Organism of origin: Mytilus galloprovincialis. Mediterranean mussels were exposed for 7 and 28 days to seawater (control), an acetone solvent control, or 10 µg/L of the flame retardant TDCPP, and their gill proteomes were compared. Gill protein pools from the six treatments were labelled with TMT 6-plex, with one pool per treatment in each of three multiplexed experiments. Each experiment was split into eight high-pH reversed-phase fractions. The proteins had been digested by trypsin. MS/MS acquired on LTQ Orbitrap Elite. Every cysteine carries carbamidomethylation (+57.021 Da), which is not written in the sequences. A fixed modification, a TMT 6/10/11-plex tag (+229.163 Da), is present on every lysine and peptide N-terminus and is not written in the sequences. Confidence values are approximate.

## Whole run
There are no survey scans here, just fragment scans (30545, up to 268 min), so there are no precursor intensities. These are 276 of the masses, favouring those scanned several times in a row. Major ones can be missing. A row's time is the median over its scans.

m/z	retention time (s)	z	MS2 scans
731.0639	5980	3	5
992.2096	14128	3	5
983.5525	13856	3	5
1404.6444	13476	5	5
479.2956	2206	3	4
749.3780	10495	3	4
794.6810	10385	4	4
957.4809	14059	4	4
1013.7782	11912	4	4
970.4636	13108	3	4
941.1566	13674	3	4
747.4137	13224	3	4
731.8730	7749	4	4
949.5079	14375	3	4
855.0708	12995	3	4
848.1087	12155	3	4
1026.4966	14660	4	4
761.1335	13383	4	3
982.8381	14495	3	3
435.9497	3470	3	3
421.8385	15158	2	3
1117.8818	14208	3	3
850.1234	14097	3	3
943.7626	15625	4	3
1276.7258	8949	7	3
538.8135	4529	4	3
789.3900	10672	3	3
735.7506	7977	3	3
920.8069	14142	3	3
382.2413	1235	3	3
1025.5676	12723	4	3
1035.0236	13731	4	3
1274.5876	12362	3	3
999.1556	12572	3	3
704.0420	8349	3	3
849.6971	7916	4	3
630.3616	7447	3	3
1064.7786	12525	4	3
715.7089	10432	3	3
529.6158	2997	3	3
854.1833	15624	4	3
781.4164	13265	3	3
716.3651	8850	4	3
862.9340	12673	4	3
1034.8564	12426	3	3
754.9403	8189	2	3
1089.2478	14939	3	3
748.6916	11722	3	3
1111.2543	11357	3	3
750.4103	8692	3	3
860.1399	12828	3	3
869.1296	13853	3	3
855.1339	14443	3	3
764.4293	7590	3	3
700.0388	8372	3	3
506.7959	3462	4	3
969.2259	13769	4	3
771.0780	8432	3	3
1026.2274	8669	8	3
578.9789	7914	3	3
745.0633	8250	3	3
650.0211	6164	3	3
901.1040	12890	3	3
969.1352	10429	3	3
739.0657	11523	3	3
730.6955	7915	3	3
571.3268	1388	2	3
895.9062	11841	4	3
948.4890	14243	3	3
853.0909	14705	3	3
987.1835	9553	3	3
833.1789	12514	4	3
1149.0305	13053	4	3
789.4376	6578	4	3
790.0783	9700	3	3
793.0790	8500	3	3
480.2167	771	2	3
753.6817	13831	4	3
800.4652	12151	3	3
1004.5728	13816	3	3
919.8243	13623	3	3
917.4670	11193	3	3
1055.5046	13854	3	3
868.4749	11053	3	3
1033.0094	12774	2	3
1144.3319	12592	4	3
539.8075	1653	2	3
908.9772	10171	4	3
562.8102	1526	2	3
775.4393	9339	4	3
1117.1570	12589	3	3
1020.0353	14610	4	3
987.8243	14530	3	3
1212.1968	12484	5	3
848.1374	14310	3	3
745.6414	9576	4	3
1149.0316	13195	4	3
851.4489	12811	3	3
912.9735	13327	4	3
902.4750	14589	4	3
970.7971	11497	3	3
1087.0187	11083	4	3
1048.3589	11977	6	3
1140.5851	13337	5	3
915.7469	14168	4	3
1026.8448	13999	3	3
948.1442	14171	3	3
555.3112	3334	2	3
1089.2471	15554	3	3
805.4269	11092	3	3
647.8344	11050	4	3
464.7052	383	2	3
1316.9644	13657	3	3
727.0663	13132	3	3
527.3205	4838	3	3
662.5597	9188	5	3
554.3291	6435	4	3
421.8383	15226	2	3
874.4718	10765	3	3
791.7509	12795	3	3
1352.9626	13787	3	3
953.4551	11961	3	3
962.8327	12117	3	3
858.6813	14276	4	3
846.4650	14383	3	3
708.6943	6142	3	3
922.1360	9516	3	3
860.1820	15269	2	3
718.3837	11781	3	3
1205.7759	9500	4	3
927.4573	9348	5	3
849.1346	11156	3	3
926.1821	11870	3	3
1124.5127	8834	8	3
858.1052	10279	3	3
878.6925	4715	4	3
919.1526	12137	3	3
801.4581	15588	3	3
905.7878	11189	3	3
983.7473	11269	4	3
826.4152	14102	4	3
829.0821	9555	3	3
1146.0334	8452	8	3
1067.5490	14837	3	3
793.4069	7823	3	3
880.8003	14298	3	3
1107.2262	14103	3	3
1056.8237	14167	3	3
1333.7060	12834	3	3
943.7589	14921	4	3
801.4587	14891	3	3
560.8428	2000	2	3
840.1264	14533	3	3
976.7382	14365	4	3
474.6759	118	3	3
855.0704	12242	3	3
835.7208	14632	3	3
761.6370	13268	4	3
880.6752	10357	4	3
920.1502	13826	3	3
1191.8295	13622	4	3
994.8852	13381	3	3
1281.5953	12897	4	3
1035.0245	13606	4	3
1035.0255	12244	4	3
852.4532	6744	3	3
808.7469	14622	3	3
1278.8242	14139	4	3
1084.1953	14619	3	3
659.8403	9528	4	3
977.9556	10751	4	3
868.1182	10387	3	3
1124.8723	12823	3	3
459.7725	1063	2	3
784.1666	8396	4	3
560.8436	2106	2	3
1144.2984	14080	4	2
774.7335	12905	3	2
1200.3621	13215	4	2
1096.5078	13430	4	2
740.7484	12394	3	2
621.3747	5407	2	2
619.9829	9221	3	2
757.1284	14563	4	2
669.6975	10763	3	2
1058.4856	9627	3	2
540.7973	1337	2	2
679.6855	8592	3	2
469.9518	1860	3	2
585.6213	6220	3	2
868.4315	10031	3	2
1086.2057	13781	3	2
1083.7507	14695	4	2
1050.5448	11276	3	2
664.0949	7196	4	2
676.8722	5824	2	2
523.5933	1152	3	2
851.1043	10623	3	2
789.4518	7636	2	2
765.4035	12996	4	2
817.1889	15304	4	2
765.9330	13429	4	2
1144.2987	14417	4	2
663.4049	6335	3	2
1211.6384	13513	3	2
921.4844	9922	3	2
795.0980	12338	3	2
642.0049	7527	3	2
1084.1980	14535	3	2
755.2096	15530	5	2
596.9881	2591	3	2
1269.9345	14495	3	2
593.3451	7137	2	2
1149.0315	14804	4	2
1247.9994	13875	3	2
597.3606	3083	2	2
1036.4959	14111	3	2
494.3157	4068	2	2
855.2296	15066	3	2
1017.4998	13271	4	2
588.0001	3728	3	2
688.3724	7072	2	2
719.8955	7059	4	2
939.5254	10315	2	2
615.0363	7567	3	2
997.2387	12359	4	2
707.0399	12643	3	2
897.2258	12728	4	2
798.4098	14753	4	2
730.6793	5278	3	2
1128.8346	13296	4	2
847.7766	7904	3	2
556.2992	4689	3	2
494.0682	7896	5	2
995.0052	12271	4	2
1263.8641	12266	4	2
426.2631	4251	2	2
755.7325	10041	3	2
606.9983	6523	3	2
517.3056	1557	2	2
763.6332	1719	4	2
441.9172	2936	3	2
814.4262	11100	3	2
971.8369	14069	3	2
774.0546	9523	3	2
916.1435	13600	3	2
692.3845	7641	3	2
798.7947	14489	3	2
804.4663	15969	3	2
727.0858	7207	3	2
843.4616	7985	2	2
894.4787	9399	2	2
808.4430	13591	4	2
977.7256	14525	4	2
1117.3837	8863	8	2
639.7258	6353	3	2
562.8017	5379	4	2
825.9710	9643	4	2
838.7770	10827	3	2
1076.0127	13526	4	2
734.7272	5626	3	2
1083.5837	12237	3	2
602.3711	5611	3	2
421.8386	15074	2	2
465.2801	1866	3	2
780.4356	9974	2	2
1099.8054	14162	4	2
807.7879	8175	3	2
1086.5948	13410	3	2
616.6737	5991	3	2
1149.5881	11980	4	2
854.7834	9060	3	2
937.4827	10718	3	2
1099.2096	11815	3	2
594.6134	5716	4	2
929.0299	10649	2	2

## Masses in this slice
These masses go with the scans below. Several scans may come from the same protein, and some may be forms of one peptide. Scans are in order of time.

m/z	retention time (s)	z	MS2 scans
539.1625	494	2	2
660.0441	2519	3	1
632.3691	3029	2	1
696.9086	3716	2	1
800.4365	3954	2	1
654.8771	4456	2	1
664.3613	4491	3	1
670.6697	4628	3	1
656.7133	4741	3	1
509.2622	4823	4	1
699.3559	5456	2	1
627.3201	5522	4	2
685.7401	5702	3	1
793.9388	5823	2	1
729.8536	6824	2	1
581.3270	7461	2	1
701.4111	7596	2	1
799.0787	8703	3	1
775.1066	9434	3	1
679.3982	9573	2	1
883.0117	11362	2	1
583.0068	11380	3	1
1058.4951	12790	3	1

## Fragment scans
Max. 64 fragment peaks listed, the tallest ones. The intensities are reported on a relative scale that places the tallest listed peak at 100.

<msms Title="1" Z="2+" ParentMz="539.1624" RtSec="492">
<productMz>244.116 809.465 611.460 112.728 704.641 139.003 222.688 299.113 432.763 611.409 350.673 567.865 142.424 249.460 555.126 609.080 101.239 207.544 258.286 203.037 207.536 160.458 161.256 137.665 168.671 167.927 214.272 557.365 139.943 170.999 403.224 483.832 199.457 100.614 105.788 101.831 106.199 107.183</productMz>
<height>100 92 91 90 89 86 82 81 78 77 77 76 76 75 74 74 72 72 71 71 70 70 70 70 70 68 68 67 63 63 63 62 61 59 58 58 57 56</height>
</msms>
Possible sequences: no confident match

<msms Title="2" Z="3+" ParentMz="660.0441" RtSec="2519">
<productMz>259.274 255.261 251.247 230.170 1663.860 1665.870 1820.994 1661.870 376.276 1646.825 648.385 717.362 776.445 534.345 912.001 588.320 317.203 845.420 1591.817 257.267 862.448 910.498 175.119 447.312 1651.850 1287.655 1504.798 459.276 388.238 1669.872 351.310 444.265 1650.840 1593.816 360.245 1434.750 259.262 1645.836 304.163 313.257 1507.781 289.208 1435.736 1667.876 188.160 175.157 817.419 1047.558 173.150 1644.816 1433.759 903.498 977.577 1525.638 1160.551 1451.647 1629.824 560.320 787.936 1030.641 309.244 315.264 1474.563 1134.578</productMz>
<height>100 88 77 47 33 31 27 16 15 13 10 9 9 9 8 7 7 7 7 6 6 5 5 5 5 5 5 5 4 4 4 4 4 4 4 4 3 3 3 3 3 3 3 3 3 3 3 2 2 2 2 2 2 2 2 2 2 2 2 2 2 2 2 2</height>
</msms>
Possible sequences:
#1 SAAEEQKQNSAK (90%)
From: Microtubule-associated protein Jupiter (MGAL_10B036561, A0A8B6CE16)
Fragment annotation: 230.170 [cleaved tag], 289.208 [a1], 317.203 [b1], 360.245 [a2], 376.276 [y1], 388.238 [b2], 447.312 [y2], 459.276 [b3], 534.345 [y3], 560.320 [a4], 588.320 [b4], 648.385 [y4], 717.362 [b5], 776.445 [y5], 817.419 [a6], 845.420 [b6]

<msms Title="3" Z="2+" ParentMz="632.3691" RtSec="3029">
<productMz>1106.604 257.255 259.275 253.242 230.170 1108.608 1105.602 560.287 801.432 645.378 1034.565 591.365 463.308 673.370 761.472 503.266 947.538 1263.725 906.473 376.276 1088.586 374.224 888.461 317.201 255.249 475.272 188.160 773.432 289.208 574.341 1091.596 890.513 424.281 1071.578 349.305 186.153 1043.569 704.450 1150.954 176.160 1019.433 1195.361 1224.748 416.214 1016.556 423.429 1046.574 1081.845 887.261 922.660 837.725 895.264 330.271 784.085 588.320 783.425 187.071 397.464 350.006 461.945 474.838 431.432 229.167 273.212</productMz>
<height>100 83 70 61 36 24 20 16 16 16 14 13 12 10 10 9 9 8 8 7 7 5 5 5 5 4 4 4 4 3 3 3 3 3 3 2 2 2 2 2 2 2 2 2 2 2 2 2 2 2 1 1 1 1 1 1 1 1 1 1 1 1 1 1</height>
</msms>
Possible sequences:
#1 SGEGIQSK (99%)
From: Uncharacterized protein (MGAL_10B005571, A0A8B6DK78)
Fragment annotation: 230.170 [cleaved tag], 289.208 [a1], 317.201 [b1], 374.224 [b2], 376.276 [y1], 463.308 [y2], 475.272 [a3], 503.266 [b3], 560.287 [b4], 574.341 [y3-17], 591.365 [y3], 645.378 [a5], 673.370 [b5], 704.450 [y4], 761.472 [y5], 773.432 [a6], 783.425 [b6-18], 801.432 [b6], 888.461 [b7], 890.513 [y6], 947.538 [y7], 1263.725 [precursor]

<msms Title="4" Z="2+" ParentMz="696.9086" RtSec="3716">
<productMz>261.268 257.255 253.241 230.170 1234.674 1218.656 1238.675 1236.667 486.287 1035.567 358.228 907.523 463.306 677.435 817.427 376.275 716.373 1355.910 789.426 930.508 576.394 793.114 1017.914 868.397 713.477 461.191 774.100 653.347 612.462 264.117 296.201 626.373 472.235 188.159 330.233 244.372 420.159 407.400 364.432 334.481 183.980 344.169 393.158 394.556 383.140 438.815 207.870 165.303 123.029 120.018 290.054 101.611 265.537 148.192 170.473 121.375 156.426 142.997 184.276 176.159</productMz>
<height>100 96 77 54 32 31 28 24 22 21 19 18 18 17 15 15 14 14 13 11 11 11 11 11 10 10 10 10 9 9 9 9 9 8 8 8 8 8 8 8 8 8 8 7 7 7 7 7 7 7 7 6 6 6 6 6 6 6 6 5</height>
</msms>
Possible sequences:
#1 QQTETLSK (99%)
From: Tetratricopeptide repeat protein 30 (MGAL_10B014337, A0A8B6CPP5)
Fragment annotation: 230.170 [cleaved tag], 330.233 [a1], 358.228 [b1], 376.275 [y1], 463.306 [y2], 486.287 [b2], 576.394 [y3], 677.435 [y4], 716.373 [b4], 789.426 [a5], 817.427 [b5], 907.523 [y6], 930.508 [b6]

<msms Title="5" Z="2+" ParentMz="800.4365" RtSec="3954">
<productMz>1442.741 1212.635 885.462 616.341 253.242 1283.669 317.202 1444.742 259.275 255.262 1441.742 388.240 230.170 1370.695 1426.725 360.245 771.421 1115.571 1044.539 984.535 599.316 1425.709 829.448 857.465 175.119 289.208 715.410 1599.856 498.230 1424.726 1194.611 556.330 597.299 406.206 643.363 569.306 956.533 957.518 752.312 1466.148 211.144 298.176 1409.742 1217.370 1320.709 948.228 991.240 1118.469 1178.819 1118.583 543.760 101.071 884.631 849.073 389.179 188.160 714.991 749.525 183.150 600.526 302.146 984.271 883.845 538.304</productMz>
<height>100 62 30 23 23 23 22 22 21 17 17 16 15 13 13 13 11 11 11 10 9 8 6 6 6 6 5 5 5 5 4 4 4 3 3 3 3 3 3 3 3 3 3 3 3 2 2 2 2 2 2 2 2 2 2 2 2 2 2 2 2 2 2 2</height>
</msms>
Possible sequences:
#1 SAPASQNVPLSGSR (99%)
From: Dihydrolipoyllysine-residue succinyltransferase component of 2-oxoglutarate dehydrogenase complex, mitochondrial (MGAL_10B054022, A0A8B6D685)
Fragment annotation: 101.071 [immonium Q], 175.119 [y1], 183.150 [int PL-28], 211.144 [int PL], 230.170 [cleaved tag], 289.208 [a1], 298.176 [int PLS], 302.146 [y3-17], 317.202 [b1], 360.245 [a2], 388.240 [b2], 389.179 [y4-17], 406.206 [y4], 498.230 [int PASQN], 556.330 [b4], 597.299 [int PASQNV], 599.316 [y6-17], 616.341 [y6], 643.363 [b5], 715.410 [y7], 771.421 [b6], 829.448 [y8], 857.465 [a7], 885.462 [b7], 956.533 [a8], 957.518 [y9], 984.535 [b8], 1044.539 [y10], 1115.571 [y11], 1194.611 [y12-18], 1212.635 [y12], 1283.669 [y13], 1320.709 [b12-18]

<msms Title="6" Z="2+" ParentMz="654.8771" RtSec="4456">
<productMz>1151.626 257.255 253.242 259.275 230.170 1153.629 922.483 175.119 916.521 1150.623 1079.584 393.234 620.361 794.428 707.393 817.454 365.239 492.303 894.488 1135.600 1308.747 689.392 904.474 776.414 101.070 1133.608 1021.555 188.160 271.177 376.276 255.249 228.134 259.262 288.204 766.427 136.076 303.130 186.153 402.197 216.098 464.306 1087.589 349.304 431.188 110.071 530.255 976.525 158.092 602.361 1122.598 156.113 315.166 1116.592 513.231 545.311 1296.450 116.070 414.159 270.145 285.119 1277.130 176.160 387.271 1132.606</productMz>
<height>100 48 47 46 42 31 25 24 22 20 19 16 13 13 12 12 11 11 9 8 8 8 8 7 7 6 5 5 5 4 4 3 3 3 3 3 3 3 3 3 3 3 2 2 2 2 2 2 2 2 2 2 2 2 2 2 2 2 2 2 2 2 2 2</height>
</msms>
Possible sequences:
#1 YVQSSQVIR (99%)
From: Uncharacterized protein (MGAL_10B016697, A0A8B6FPE6)
Fragment annotation: 101.070 [immonium Q], 136.076 [immonium Y], 158.092 [y1-17], 175.119 [y1], 230.170 [cleaved tag], 271.177 [y2-17], 285.119 [int QSS-18], 288.204 [y2], 303.130 [int QSS], 315.166 [int VQS], 365.239 [a1], 387.271 [y3], 393.234 [b1], 402.197 [int VQSS], 431.188 [int QSSQ], 464.306 [a2], 492.303 [b2], 602.361 [y5], 620.361 [b3], 689.392 [y6], 707.393 [b4], 766.427 [a5], 776.414 [b5-18], 794.428 [b5], 817.454 [y7], 894.488 [a6], 904.474 [b6-18], 916.521 [y8], 922.483 [b6], 1021.555 [b7], 1308.747 [precursor]

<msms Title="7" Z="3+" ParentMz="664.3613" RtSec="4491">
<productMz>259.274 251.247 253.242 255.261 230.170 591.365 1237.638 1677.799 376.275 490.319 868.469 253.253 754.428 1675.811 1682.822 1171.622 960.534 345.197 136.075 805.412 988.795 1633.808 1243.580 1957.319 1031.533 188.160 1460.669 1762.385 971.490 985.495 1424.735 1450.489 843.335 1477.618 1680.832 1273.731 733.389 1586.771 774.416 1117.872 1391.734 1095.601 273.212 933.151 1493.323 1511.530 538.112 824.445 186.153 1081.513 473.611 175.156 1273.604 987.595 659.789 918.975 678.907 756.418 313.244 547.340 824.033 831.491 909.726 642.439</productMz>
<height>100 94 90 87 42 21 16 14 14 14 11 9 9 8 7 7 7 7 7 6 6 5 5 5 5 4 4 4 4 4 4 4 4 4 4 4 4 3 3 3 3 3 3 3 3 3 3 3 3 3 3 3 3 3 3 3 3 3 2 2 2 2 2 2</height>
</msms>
Possible sequences:
#1 DKEEYNYTNK (99%)
From: Microtubule-associated protein Jupiter (MGAL_10B036561, A0A8B6CE16)
Fragment annotation: 136.075 [immonium Y], 230.170 [cleaved tag], 345.197 [b1], 376.275 [y1], 490.319 [y2], 591.365 [y3], 754.428 [y4], 831.491 [b3], 868.469 [y5], 960.534 [b4], 1031.533 [y6], 1237.638 [b6]

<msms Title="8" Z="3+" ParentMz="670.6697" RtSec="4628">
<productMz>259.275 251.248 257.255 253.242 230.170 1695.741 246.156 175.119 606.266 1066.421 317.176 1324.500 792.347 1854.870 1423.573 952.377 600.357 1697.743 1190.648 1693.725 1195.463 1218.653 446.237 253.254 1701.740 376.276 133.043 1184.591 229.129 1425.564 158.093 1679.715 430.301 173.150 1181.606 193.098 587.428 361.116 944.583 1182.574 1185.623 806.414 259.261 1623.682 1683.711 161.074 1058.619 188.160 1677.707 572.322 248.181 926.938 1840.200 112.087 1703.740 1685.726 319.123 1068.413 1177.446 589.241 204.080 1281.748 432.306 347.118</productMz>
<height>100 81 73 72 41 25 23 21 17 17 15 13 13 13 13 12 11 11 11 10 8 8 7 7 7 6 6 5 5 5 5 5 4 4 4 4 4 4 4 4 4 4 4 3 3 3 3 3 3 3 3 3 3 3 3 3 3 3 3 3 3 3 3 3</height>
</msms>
Possible sequences:
#1 KVEENCWCAEAR (99%)
From: 2-amino-3-carboxymuconate-6-semialdehyde decarboxylase (MGAL_10B011172, A0A8B6CKV7)
Fragment annotation: 112.087 [immonium R-17], 133.043 [immonium C(cam)], 158.093 [y1-17], 175.119 [y1], 229.129 [y2-17], 230.170 [cleaved tag], 246.156 [y2], 361.116 [int CAE], 446.237 [y4], 587.428 [b1], 589.241 [y5-17], 606.266 [y5], 792.347 [y6], 944.583 [b4], 952.377 [y7], 1058.619 [b5], 1066.421 [y8], 1177.446 [y9-18], 1195.463 [y9], 1218.653 [b6], 1324.500 [y10], 1423.573 [y11]

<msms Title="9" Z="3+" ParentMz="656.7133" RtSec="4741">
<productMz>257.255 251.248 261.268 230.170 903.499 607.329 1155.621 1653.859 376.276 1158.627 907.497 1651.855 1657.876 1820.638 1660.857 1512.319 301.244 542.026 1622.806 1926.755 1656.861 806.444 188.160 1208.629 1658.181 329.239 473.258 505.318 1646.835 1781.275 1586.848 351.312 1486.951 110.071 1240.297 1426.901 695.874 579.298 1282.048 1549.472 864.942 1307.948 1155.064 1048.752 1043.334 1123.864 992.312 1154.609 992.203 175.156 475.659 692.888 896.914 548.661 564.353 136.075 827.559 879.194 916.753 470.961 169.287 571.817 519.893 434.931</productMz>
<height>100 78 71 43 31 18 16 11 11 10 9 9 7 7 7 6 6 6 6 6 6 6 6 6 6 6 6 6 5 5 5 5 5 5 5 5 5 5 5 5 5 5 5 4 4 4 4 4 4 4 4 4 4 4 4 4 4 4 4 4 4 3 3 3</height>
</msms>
Possible sequences:
#1 VYDTKPAETEK (90%)
From: ZMYND11 (MGAL_10B028876, A0A8B6BFZ3)
Fragment annotation: 136.075 [immonium Y], 230.170 [cleaved tag], 301.244 [a1], 329.239 [b1], 376.276 [y1], 505.318 [y2], 607.329 [b3], 806.444 [y5], 903.499 [y6]

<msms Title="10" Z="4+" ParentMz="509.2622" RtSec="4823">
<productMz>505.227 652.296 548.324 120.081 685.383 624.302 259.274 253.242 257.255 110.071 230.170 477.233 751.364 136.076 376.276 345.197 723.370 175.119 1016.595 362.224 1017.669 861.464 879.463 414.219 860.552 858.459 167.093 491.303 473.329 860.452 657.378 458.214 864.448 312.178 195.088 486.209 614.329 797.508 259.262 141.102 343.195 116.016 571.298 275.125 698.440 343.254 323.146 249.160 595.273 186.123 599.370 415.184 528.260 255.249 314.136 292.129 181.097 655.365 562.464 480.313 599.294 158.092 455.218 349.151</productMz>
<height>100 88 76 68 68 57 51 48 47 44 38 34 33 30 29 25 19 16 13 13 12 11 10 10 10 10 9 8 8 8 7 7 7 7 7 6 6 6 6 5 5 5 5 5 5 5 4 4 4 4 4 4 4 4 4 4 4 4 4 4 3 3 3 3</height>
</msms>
Possible sequences:
#1 DCFVIYQGHHGDK (99%)
From: NADH-ubiquinone oxidoreductase 75 kDa subunit, mitochondrial (MGAL_10B061494, A0A8B6H6W6)
Fragment annotation: 110.071 [immonium H], 120.081 [immonium F], 136.076 [immonium Y], 167.093 [int GH-28], 195.088 [int GH], 230.170 [cleaved tag], 275.125 [int HH], 292.129 [int YQ], 323.146 [int QGH], 343.195 [y4^2], 345.197 [b1], 349.151 [int YQG], 376.276 [y1], 477.233 [a2], 486.209 [int YQGH], 491.303 [y2], 505.227 [b2], 548.324 [y3], 624.302 [a3], 652.296 [b3], 685.383 [y4], 723.370 [a4], 751.364 [b4], 864.448 [b5], 879.463 [y6]

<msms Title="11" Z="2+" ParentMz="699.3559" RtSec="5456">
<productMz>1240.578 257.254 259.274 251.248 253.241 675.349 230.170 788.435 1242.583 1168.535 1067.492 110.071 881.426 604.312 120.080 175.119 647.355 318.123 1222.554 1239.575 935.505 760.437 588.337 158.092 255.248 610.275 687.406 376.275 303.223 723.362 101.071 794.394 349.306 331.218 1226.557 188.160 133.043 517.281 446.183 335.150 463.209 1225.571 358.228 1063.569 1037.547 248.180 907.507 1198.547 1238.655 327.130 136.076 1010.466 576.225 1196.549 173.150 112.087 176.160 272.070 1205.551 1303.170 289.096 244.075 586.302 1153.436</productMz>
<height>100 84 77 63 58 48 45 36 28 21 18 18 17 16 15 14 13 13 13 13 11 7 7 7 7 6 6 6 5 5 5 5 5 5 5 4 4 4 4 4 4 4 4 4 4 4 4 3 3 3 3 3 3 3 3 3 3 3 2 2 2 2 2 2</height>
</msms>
Possible sequences:
#1 TGESALFQCR (99%)
From: Heparan sulfate proteoglycan 2 (Perlecan) (MGAL_10B066868, A0A8B6E7A6)
Fragment annotation: 101.071 [immonium Q], 112.087 [immonium R-17], 120.080 [immonium F], 133.043 [immonium C(cam)], 158.092 [y1-17], 175.119 [y1], 230.170 [cleaved tag], 303.223 [a1], 318.123 [y2-17], 331.218 [b1], 335.150 [y2], 446.183 [y3-17], 463.209 [y3], 517.281 [b3], 586.302 [b4-18], 604.312 [b4], 610.275 [y4], 647.355 [a5], 675.349 [b5], 723.362 [y5], 760.437 [a6], 788.435 [b6], 794.394 [y6], 881.426 [y7], 907.507 [a7], 935.505 [b7], 1010.466 [y8], 1063.569 [b8], 1067.492 [y9]

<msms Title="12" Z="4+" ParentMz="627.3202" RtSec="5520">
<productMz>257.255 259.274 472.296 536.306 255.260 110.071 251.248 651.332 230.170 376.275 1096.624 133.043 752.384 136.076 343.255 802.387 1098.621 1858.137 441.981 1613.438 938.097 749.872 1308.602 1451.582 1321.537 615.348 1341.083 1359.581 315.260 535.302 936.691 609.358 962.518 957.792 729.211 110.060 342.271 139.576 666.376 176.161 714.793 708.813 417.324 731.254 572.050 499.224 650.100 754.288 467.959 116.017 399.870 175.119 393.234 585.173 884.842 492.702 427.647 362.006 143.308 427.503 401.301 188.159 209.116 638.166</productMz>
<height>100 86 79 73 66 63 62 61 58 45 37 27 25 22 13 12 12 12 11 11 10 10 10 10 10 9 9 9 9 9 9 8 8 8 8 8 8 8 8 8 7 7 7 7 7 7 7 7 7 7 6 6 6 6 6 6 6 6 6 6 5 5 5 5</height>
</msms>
Possible sequences:
#1 IEHGYNVRPDLCATDCK (99%)
From: 2-amino-3-carboxymuconate-6-semialdehyde decarboxylase (MGAL_10B011172, A0A8B6CKV7)
Fragment annotation: 110.071 [immonium H], 133.043 [immonium C(cam)], 136.076 [immonium Y], 230.170 [cleaved tag], 315.260 [a1], 343.255 [b1], 376.275 [y1], 472.296 [b2], 536.306 [y2], 609.358 [b3], 651.332 [y3], 666.376 [b4], 752.384 [y4], 1308.602 [y9]

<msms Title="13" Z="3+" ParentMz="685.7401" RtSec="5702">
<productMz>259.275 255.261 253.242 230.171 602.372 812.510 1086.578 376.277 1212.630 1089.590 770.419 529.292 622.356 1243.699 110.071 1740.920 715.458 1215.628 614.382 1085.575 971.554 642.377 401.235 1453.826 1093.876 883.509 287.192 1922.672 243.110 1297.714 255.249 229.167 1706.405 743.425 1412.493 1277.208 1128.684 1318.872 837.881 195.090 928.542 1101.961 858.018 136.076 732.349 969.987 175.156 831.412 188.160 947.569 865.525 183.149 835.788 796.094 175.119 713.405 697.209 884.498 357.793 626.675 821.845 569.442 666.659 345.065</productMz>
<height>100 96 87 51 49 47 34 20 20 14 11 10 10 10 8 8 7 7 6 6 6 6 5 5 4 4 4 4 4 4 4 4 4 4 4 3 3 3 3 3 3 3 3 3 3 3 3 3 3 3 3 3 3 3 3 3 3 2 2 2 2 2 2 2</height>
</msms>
Possible sequences:
#1 GNQIEKDPLPEK (99%)
From: Uncharacterized protein (MGAL_10B080405, A0A8B6C9Z4)
Fragment annotation: 230.171 [cleaved tag], 287.192 [b1], 376.277 [y1], 401.235 [b2], 529.292 [b3], 602.372 [y3], 614.382 [a4], 622.356 [b7^2], 642.377 [b4], 715.458 [y4], 812.510 [y5], 1128.684 [b6], 1243.699 [b7], 1453.826 [b9]

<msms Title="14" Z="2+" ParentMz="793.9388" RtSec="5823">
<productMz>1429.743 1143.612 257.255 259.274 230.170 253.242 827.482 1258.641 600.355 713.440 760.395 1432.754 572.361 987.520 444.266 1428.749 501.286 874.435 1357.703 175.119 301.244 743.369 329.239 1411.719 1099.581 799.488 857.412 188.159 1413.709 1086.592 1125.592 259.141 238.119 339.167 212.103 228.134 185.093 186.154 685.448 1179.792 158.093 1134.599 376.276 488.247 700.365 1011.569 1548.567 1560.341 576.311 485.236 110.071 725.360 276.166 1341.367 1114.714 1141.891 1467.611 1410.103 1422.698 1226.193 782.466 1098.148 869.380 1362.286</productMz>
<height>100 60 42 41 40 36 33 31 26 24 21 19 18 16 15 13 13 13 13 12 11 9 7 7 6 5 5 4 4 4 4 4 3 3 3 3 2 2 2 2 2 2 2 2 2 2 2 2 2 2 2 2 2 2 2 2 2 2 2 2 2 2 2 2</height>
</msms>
Possible sequences:
#1 VDGVLNPSATQTR (99%)
From: Heparan sulfate proteoglycan 2 (Perlecan) (MGAL_10B066868, A0A8B6E7A6)
Fragment annotation: 158.093 [y1-17], 175.119 [y1], 185.093 [int PS], 212.103 [int NP], 228.134 [int LN], 230.170 [cleaved tag], 259.141 [y2-17], 276.166 [y2], 301.244 [a1], 329.239 [b1], 444.266 [b2], 485.236 [int PSATQ], 488.247 [y4-17], 501.286 [b3], 572.361 [a4], 576.311 [y5], 600.355 [b4], 685.448 [a5], 713.440 [b5], 743.369 [y7-17], 760.395 [y7], 799.488 [a6], 827.482 [b6], 857.412 [y8-17], 874.435 [y8], 987.520 [y9], 1011.569 [b8], 1086.592 [y10], 1125.592 [y11-18], 1143.612 [y11], 1258.641 [y12]

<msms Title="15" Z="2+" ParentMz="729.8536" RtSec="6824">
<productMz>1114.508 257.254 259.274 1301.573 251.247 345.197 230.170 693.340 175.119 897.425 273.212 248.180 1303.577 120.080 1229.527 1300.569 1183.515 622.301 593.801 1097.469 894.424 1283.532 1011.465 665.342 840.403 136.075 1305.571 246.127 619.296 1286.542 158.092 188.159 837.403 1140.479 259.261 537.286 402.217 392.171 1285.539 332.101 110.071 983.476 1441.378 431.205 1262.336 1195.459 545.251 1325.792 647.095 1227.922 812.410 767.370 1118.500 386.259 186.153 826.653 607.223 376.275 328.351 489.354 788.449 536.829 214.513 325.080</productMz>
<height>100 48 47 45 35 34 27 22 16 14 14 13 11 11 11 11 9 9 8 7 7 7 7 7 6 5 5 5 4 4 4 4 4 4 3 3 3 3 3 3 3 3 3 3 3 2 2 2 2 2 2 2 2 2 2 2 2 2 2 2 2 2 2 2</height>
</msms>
Possible sequences:
#1 N[+0.9840]GYGAFGNCLR (99%)
From: Uncharacterized protein (MGAL_10B005571, A0A8B6DK78)
Fragment annotation: 120.080 [immonium F], 136.075 [immonium Y], 158.092 [y1-17], 175.119 [y1], 230.170 [cleaved tag], 332.101 [int GNC], 345.197 [b1], 402.217 [b2], 431.205 [y3-17], 537.286 [a3], 545.251 [y4-17], 619.296 [y5], 622.301 [b4], 665.342 [a5], 693.340 [b5], 812.410 [a6], 837.403 [y7], 840.403 [b6], 894.424 [y8], 897.425 [b7], 983.476 [a8], 1011.465 [b8], 1097.469 [y10-17], 1114.508 [y10]

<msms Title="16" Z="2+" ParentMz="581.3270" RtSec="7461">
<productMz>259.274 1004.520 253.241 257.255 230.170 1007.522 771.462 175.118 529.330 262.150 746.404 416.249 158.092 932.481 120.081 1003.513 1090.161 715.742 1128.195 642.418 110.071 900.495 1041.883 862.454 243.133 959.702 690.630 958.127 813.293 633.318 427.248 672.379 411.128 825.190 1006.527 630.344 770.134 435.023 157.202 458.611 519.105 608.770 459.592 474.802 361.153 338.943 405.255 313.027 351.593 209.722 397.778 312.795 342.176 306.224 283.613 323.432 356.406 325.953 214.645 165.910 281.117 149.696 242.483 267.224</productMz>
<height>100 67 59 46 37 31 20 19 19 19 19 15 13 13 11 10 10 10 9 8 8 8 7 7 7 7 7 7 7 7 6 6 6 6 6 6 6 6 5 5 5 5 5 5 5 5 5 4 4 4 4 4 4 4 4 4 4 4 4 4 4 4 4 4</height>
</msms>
Possible sequences:
#1 WILEESR (98%)
From: Fibrinogen C-terminal domain-containing protein (MGAL_10B023277, A0A8B6HCK1)
Fragment annotation: 158.092 [y1-17], 175.118 [y1], 230.170 [cleaved tag], 262.150 [y2], 416.249 [b1], 529.330 [b2], 633.318 [y5], 642.418 [b3], 746.404 [y6], 771.462 [b4], 900.495 [b5]

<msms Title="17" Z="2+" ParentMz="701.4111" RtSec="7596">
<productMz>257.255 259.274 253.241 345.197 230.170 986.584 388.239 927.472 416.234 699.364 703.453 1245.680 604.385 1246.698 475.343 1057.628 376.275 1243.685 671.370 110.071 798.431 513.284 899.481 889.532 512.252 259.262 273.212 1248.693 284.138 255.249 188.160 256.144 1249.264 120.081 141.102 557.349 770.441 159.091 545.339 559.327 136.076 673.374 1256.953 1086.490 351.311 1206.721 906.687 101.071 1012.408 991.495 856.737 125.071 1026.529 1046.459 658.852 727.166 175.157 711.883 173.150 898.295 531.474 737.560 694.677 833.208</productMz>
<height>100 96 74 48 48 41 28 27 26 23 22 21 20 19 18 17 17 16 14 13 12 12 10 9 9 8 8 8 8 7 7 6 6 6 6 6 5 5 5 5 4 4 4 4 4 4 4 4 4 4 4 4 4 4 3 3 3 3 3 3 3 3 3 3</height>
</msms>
Possible sequences:
#1 DAPWVEVK (99%)
From: Sulfatase-modifying factor enzyme-like domain-containing protein (MGAL_10B075288, A0A8B6D9H6)
Fragment annotation: 159.091 [immonium W], 230.170 [cleaved tag], 345.197 [b1], 376.275 [y1], 388.239 [a2], 416.234 [b2], 475.343 [y2], 512.252 [int PWVE], 513.284 [b3], 604.385 [y3], 671.370 [a4], 699.364 [b4], 703.453 [y4], 770.441 [a5], 798.431 [b5], 889.532 [y5], 899.481 [a6], 927.472 [b6], 986.584 [y6], 1057.628 [y7]

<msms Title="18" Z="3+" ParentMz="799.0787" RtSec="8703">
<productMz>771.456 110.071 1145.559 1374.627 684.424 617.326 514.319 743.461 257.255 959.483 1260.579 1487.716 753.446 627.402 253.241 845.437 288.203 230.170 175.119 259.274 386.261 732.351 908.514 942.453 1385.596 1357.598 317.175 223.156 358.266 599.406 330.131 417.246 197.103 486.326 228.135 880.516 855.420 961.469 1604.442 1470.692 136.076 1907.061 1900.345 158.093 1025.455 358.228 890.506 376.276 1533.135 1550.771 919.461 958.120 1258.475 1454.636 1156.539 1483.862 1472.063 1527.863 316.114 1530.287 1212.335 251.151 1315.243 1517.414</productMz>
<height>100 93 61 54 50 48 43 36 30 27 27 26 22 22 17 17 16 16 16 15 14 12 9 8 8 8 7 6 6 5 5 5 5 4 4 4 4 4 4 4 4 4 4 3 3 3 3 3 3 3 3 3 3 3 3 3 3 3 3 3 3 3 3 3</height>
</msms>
Possible sequences:
#1 GVQIGSHINDWNLDAEELR (99%)
From: 2-amino-3-carboxymuconate-6-semialdehyde decarboxylase (MGAL_10B011172, A0A8B6CKV7)
Fragment annotation: 110.071 [immonium H], 158.093 [y1-17], 175.119 [y1], 223.156 [int HI-28], 228.135 [int VQ], 230.170 [cleaved tag], 251.151 [int HI], 288.203 [y2], 316.114 [int DAE], 330.131 [int AEE], 358.266 [a2], 386.261 [b2], 417.246 [y3], 486.326 [a3], 514.319 [b3], 599.406 [a4], 617.326 [y5], 627.402 [b4], 684.424 [b5], 732.351 [y6], 743.461 [a6], 753.446 [b6-18], 771.456 [b6], 845.437 [y7], 880.516 [a7], 890.506 [b7-18], 908.514 [b7], 942.453 [y8-17], 959.483 [y8], 1145.559 [y9], 1260.579 [y10], 1357.598 [y11-17], 1374.627 [y11], 1470.692 [y12-17], 1487.716 [y12]

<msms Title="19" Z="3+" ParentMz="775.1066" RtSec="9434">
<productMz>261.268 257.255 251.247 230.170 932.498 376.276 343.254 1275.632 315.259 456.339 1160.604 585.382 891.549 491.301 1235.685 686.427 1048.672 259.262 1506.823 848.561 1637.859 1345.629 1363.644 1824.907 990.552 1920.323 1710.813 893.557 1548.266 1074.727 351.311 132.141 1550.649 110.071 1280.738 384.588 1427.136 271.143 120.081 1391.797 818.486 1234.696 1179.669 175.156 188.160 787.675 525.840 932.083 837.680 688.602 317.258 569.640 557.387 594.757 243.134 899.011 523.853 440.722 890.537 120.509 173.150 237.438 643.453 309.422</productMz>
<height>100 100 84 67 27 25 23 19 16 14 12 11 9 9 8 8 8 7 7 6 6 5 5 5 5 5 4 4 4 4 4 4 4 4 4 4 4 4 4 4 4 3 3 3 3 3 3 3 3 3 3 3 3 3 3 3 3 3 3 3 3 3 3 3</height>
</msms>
Possible sequences:
#1 LIETMDLDDSLKDK (99%)
From: 2-amino-3-carboxymuconate-6-semialdehyde decarboxylase (MGAL_10B011172, A0A8B6CKV7)
Fragment annotation: 230.170 [cleaved tag], 315.259 [a1], 343.254 [b1], 376.276 [y1], 456.339 [b2], 491.301 [y2], 557.387 [a3], 585.382 [b3], 686.427 [b4], 848.561 [y3], 932.498 [b6], 1048.672 [y5], 1160.604 [b8], 1275.632 [b9], 1391.797 [y8], 1506.823 [y9], 1637.859 [y10]

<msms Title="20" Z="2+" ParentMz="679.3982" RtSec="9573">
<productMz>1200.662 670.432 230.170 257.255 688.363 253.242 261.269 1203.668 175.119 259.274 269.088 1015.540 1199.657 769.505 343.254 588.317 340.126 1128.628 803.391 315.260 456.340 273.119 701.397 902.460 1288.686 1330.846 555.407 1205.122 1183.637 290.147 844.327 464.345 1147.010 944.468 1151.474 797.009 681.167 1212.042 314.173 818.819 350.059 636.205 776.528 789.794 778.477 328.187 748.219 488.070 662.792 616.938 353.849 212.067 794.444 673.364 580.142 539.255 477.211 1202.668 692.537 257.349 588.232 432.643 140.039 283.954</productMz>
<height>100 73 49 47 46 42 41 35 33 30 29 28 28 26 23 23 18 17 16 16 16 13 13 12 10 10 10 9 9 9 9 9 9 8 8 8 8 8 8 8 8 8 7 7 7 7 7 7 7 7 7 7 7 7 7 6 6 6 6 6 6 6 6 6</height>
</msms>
Possible sequences:
#1 LLVDVIGEDR (99%)
From: 2-amino-3-carboxymuconate-6-semialdehyde decarboxylase (MGAL_10B011172, A0A8B6CKV7)
Fragment annotation: 175.119 [y1], 230.170 [cleaved tag], 273.119 [y2-17], 290.147 [y2], 314.173 [int VDV], 315.260 [a1], 328.187 [int LVD], 343.254 [b1], 456.340 [b2], 555.407 [b3], 670.432 [b4], 688.363 [y6], 769.505 [b5], 803.391 [y7], 902.460 [y8], 1015.540 [y9]

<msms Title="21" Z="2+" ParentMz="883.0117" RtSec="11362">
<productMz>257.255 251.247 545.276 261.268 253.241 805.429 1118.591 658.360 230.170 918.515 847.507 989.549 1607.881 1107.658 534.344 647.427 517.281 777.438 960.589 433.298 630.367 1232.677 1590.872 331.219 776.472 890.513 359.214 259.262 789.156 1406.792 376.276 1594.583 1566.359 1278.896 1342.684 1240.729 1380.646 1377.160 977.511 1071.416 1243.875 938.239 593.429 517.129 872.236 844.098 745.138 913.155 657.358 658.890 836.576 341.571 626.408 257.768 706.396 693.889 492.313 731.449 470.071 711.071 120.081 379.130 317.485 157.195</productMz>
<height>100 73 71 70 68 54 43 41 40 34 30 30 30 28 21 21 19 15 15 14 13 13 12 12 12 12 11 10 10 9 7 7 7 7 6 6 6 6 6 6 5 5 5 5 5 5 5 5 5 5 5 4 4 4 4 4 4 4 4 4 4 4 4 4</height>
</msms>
Possible sequences:
#1 EGEIFLAELTGK (99%)
From: Uncharacterized protein (MGAL_10B005571, A0A8B6DK78)
Fragment annotation: 120.081 [immonium F], 230.170 [cleaved tag], 331.219 [a1], 359.214 [b1], 376.276 [y1], 433.298 [y2], 517.281 [a3], 534.344 [y3], 545.276 [b3], 630.367 [a4], 647.427 [y4], 658.360 [b4], 776.472 [y5], 777.438 [a5], 805.429 [b5], 847.507 [y6], 890.513 [a6], 918.515 [b6], 960.589 [y7], 989.549 [b7], 1107.658 [y8], 1118.591 [b8]

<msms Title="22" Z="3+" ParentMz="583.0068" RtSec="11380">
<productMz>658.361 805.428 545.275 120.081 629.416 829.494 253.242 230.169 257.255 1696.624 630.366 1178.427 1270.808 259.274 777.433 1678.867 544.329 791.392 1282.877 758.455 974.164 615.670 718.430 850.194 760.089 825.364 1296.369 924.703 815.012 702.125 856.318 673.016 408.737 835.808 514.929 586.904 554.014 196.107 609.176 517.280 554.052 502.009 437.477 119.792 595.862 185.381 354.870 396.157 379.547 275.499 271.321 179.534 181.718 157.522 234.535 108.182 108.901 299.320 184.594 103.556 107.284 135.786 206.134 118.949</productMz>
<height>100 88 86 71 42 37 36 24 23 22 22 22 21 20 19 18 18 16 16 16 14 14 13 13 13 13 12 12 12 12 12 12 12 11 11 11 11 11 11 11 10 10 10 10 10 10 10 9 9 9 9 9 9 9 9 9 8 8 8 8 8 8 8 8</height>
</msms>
Compared with scan 21, this peptide measures about 18.01 Da lighter. The peaks in common include that scan's b3, b4 and b5. Moved by the same mass: scan 21's y4 to 629.416, y5 to 758.455, y6 to 829.494.
Possible sequences:
#1 EGEIFLAELT[-18.0106]GK (85%)
From: Uncharacterized protein (MGAL_10B005571, A0A8B6DK78)
Fragment annotation: 120.081 [immonium F], 230.169 [cleaved tag], 517.280 [a3], 545.275 [b3], 629.416 [y4], 630.366 [a4], 658.361 [b4], 758.455 [y5], 777.433 [a5], 805.428 [b5], 829.494 [y6]

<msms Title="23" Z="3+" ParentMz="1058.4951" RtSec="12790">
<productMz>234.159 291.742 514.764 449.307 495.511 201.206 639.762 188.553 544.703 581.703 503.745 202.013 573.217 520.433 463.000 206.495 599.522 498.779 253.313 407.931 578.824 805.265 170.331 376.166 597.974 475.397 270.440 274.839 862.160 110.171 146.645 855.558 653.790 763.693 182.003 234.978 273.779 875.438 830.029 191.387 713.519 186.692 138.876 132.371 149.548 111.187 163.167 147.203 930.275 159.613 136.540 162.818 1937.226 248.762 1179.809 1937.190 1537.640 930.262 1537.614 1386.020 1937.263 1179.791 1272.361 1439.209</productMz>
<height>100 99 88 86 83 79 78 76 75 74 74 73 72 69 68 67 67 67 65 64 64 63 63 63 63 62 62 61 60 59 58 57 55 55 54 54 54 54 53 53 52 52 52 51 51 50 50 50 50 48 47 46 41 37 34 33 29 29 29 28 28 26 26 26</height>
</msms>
Possible sequences: unknown

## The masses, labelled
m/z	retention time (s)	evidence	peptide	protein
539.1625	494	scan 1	not assigned	-
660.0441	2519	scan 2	SAAEEQKQNSAK	Microtubule-associated protein Jupiter (A0A8B6CE16)
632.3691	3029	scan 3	SGEGIQSK	Uncharacterized protein (A0A8B6DK78)
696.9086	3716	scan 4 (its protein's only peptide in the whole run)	QQTETLSK	Tetratricopeptide repeat protein 30 (A0A8B6CPP5) (rests on one peptide)
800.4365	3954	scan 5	SAPASQNVPLSGSR	Dihydrolipoyllysine-residue succinyltransferase component of 2-oxoglutarate dehydrogenase complex, mitochondrial (A0A8B6D685)
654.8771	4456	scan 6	YVQSSQVIR	Uncharacterized protein (A0A8B6FPE6)
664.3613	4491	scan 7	DKEEYNYTNK	Microtubule-associated protein Jupiter (A0A8B6CE16)
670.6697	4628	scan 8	KVEENCWCAEAR	2-amino-3-carboxymuconate-6-semialdehyde decarboxylase (A0A8B6CKV7)
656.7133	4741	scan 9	VYDTKPAETEK	ZMYND11 (A0A8B6BFZ3)
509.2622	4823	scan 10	DCFVIYQGHHGDK	NADH-ubiquinone oxidoreductase 75 kDa subunit, mitochondrial (A0A8B6H6W6)
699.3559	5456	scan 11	TGESALFQCR	Heparan sulfate proteoglycan 2 (Perlecan) (A0A8B6E7A6)
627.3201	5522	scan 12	IEHGYNVRPDLCATDCK	2-amino-3-carboxymuconate-6-semialdehyde decarboxylase (A0A8B6CKV7)
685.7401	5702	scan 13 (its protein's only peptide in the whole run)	GNQIEKDPLPEK	Uncharacterized protein (A0A8B6C9Z4) (rests on one peptide)
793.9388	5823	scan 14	VDGVLNPSATQTR	Heparan sulfate proteoglycan 2 (Perlecan) (A0A8B6E7A6)
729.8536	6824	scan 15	N[+0.9840]GYGAFGNCLR	Uncharacterized protein (A0A8B6DK78)
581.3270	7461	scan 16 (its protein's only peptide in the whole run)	WILEESR	Fibrinogen C-terminal domain-containing protein (A0A8B6HCK1) (rests on one peptide)
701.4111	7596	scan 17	DAPWVEVK	Sulfatase-modifying factor enzyme-like domain-containing protein (A0A8B6D9H6)
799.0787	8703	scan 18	GVQIGSHINDWNLDAEELR	2-amino-3-carboxymuconate-6-semialdehyde decarboxylase (A0A8B6CKV7)
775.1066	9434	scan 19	LIETMDLDDSLKDK	2-amino-3-carboxymuconate-6-semialdehyde decarboxylase (A0A8B6CKV7)
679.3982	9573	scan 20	LLVDVIGEDR	2-amino-3-carboxymuconate-6-semialdehyde decarboxylase (A0A8B6CKV7)
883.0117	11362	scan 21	EGEIFLAELTGK	Uncharacterized protein (A0A8B6DK78)
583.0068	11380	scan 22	EGEIFLAELT[-18.0106]GK	Uncharacterized protein (A0A8B6DK78)
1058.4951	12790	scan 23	not assigned	-

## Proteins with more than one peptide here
- Scans 2 and 7: 2 peptides of Microtubule-associated protein Jupiter (MGAL_10B036561, A0A8B6CE16). These scans cover residues 396-407 and 459-468 of its 609 residues.
- Scans 3, 15, 21 and 22: 3 peptides of Uncharacterized protein (MGAL_10B005571, A0A8B6DK78). These scans cover residues 69-79, 99-106 and 196-207 of its 724 residues.
- Scans 8, 12, 18, 19 and 20: 5 peptides of 2-amino-3-carboxymuconate-6-semialdehyde decarboxylase (MGAL_10B011172, A0A8B6CKV7). These scans cover residues 48-59, 140-158, 236-252, 276-285 and 304-317 of its 341 residues.
- Scans 11 and 14: 2 peptides of Heparan sulfate proteoglycan 2 (Perlecan) (MGAL_10B066868, A0A8B6E7A6). These scans cover residues 365-374 and 658-670 of its 1704 residues.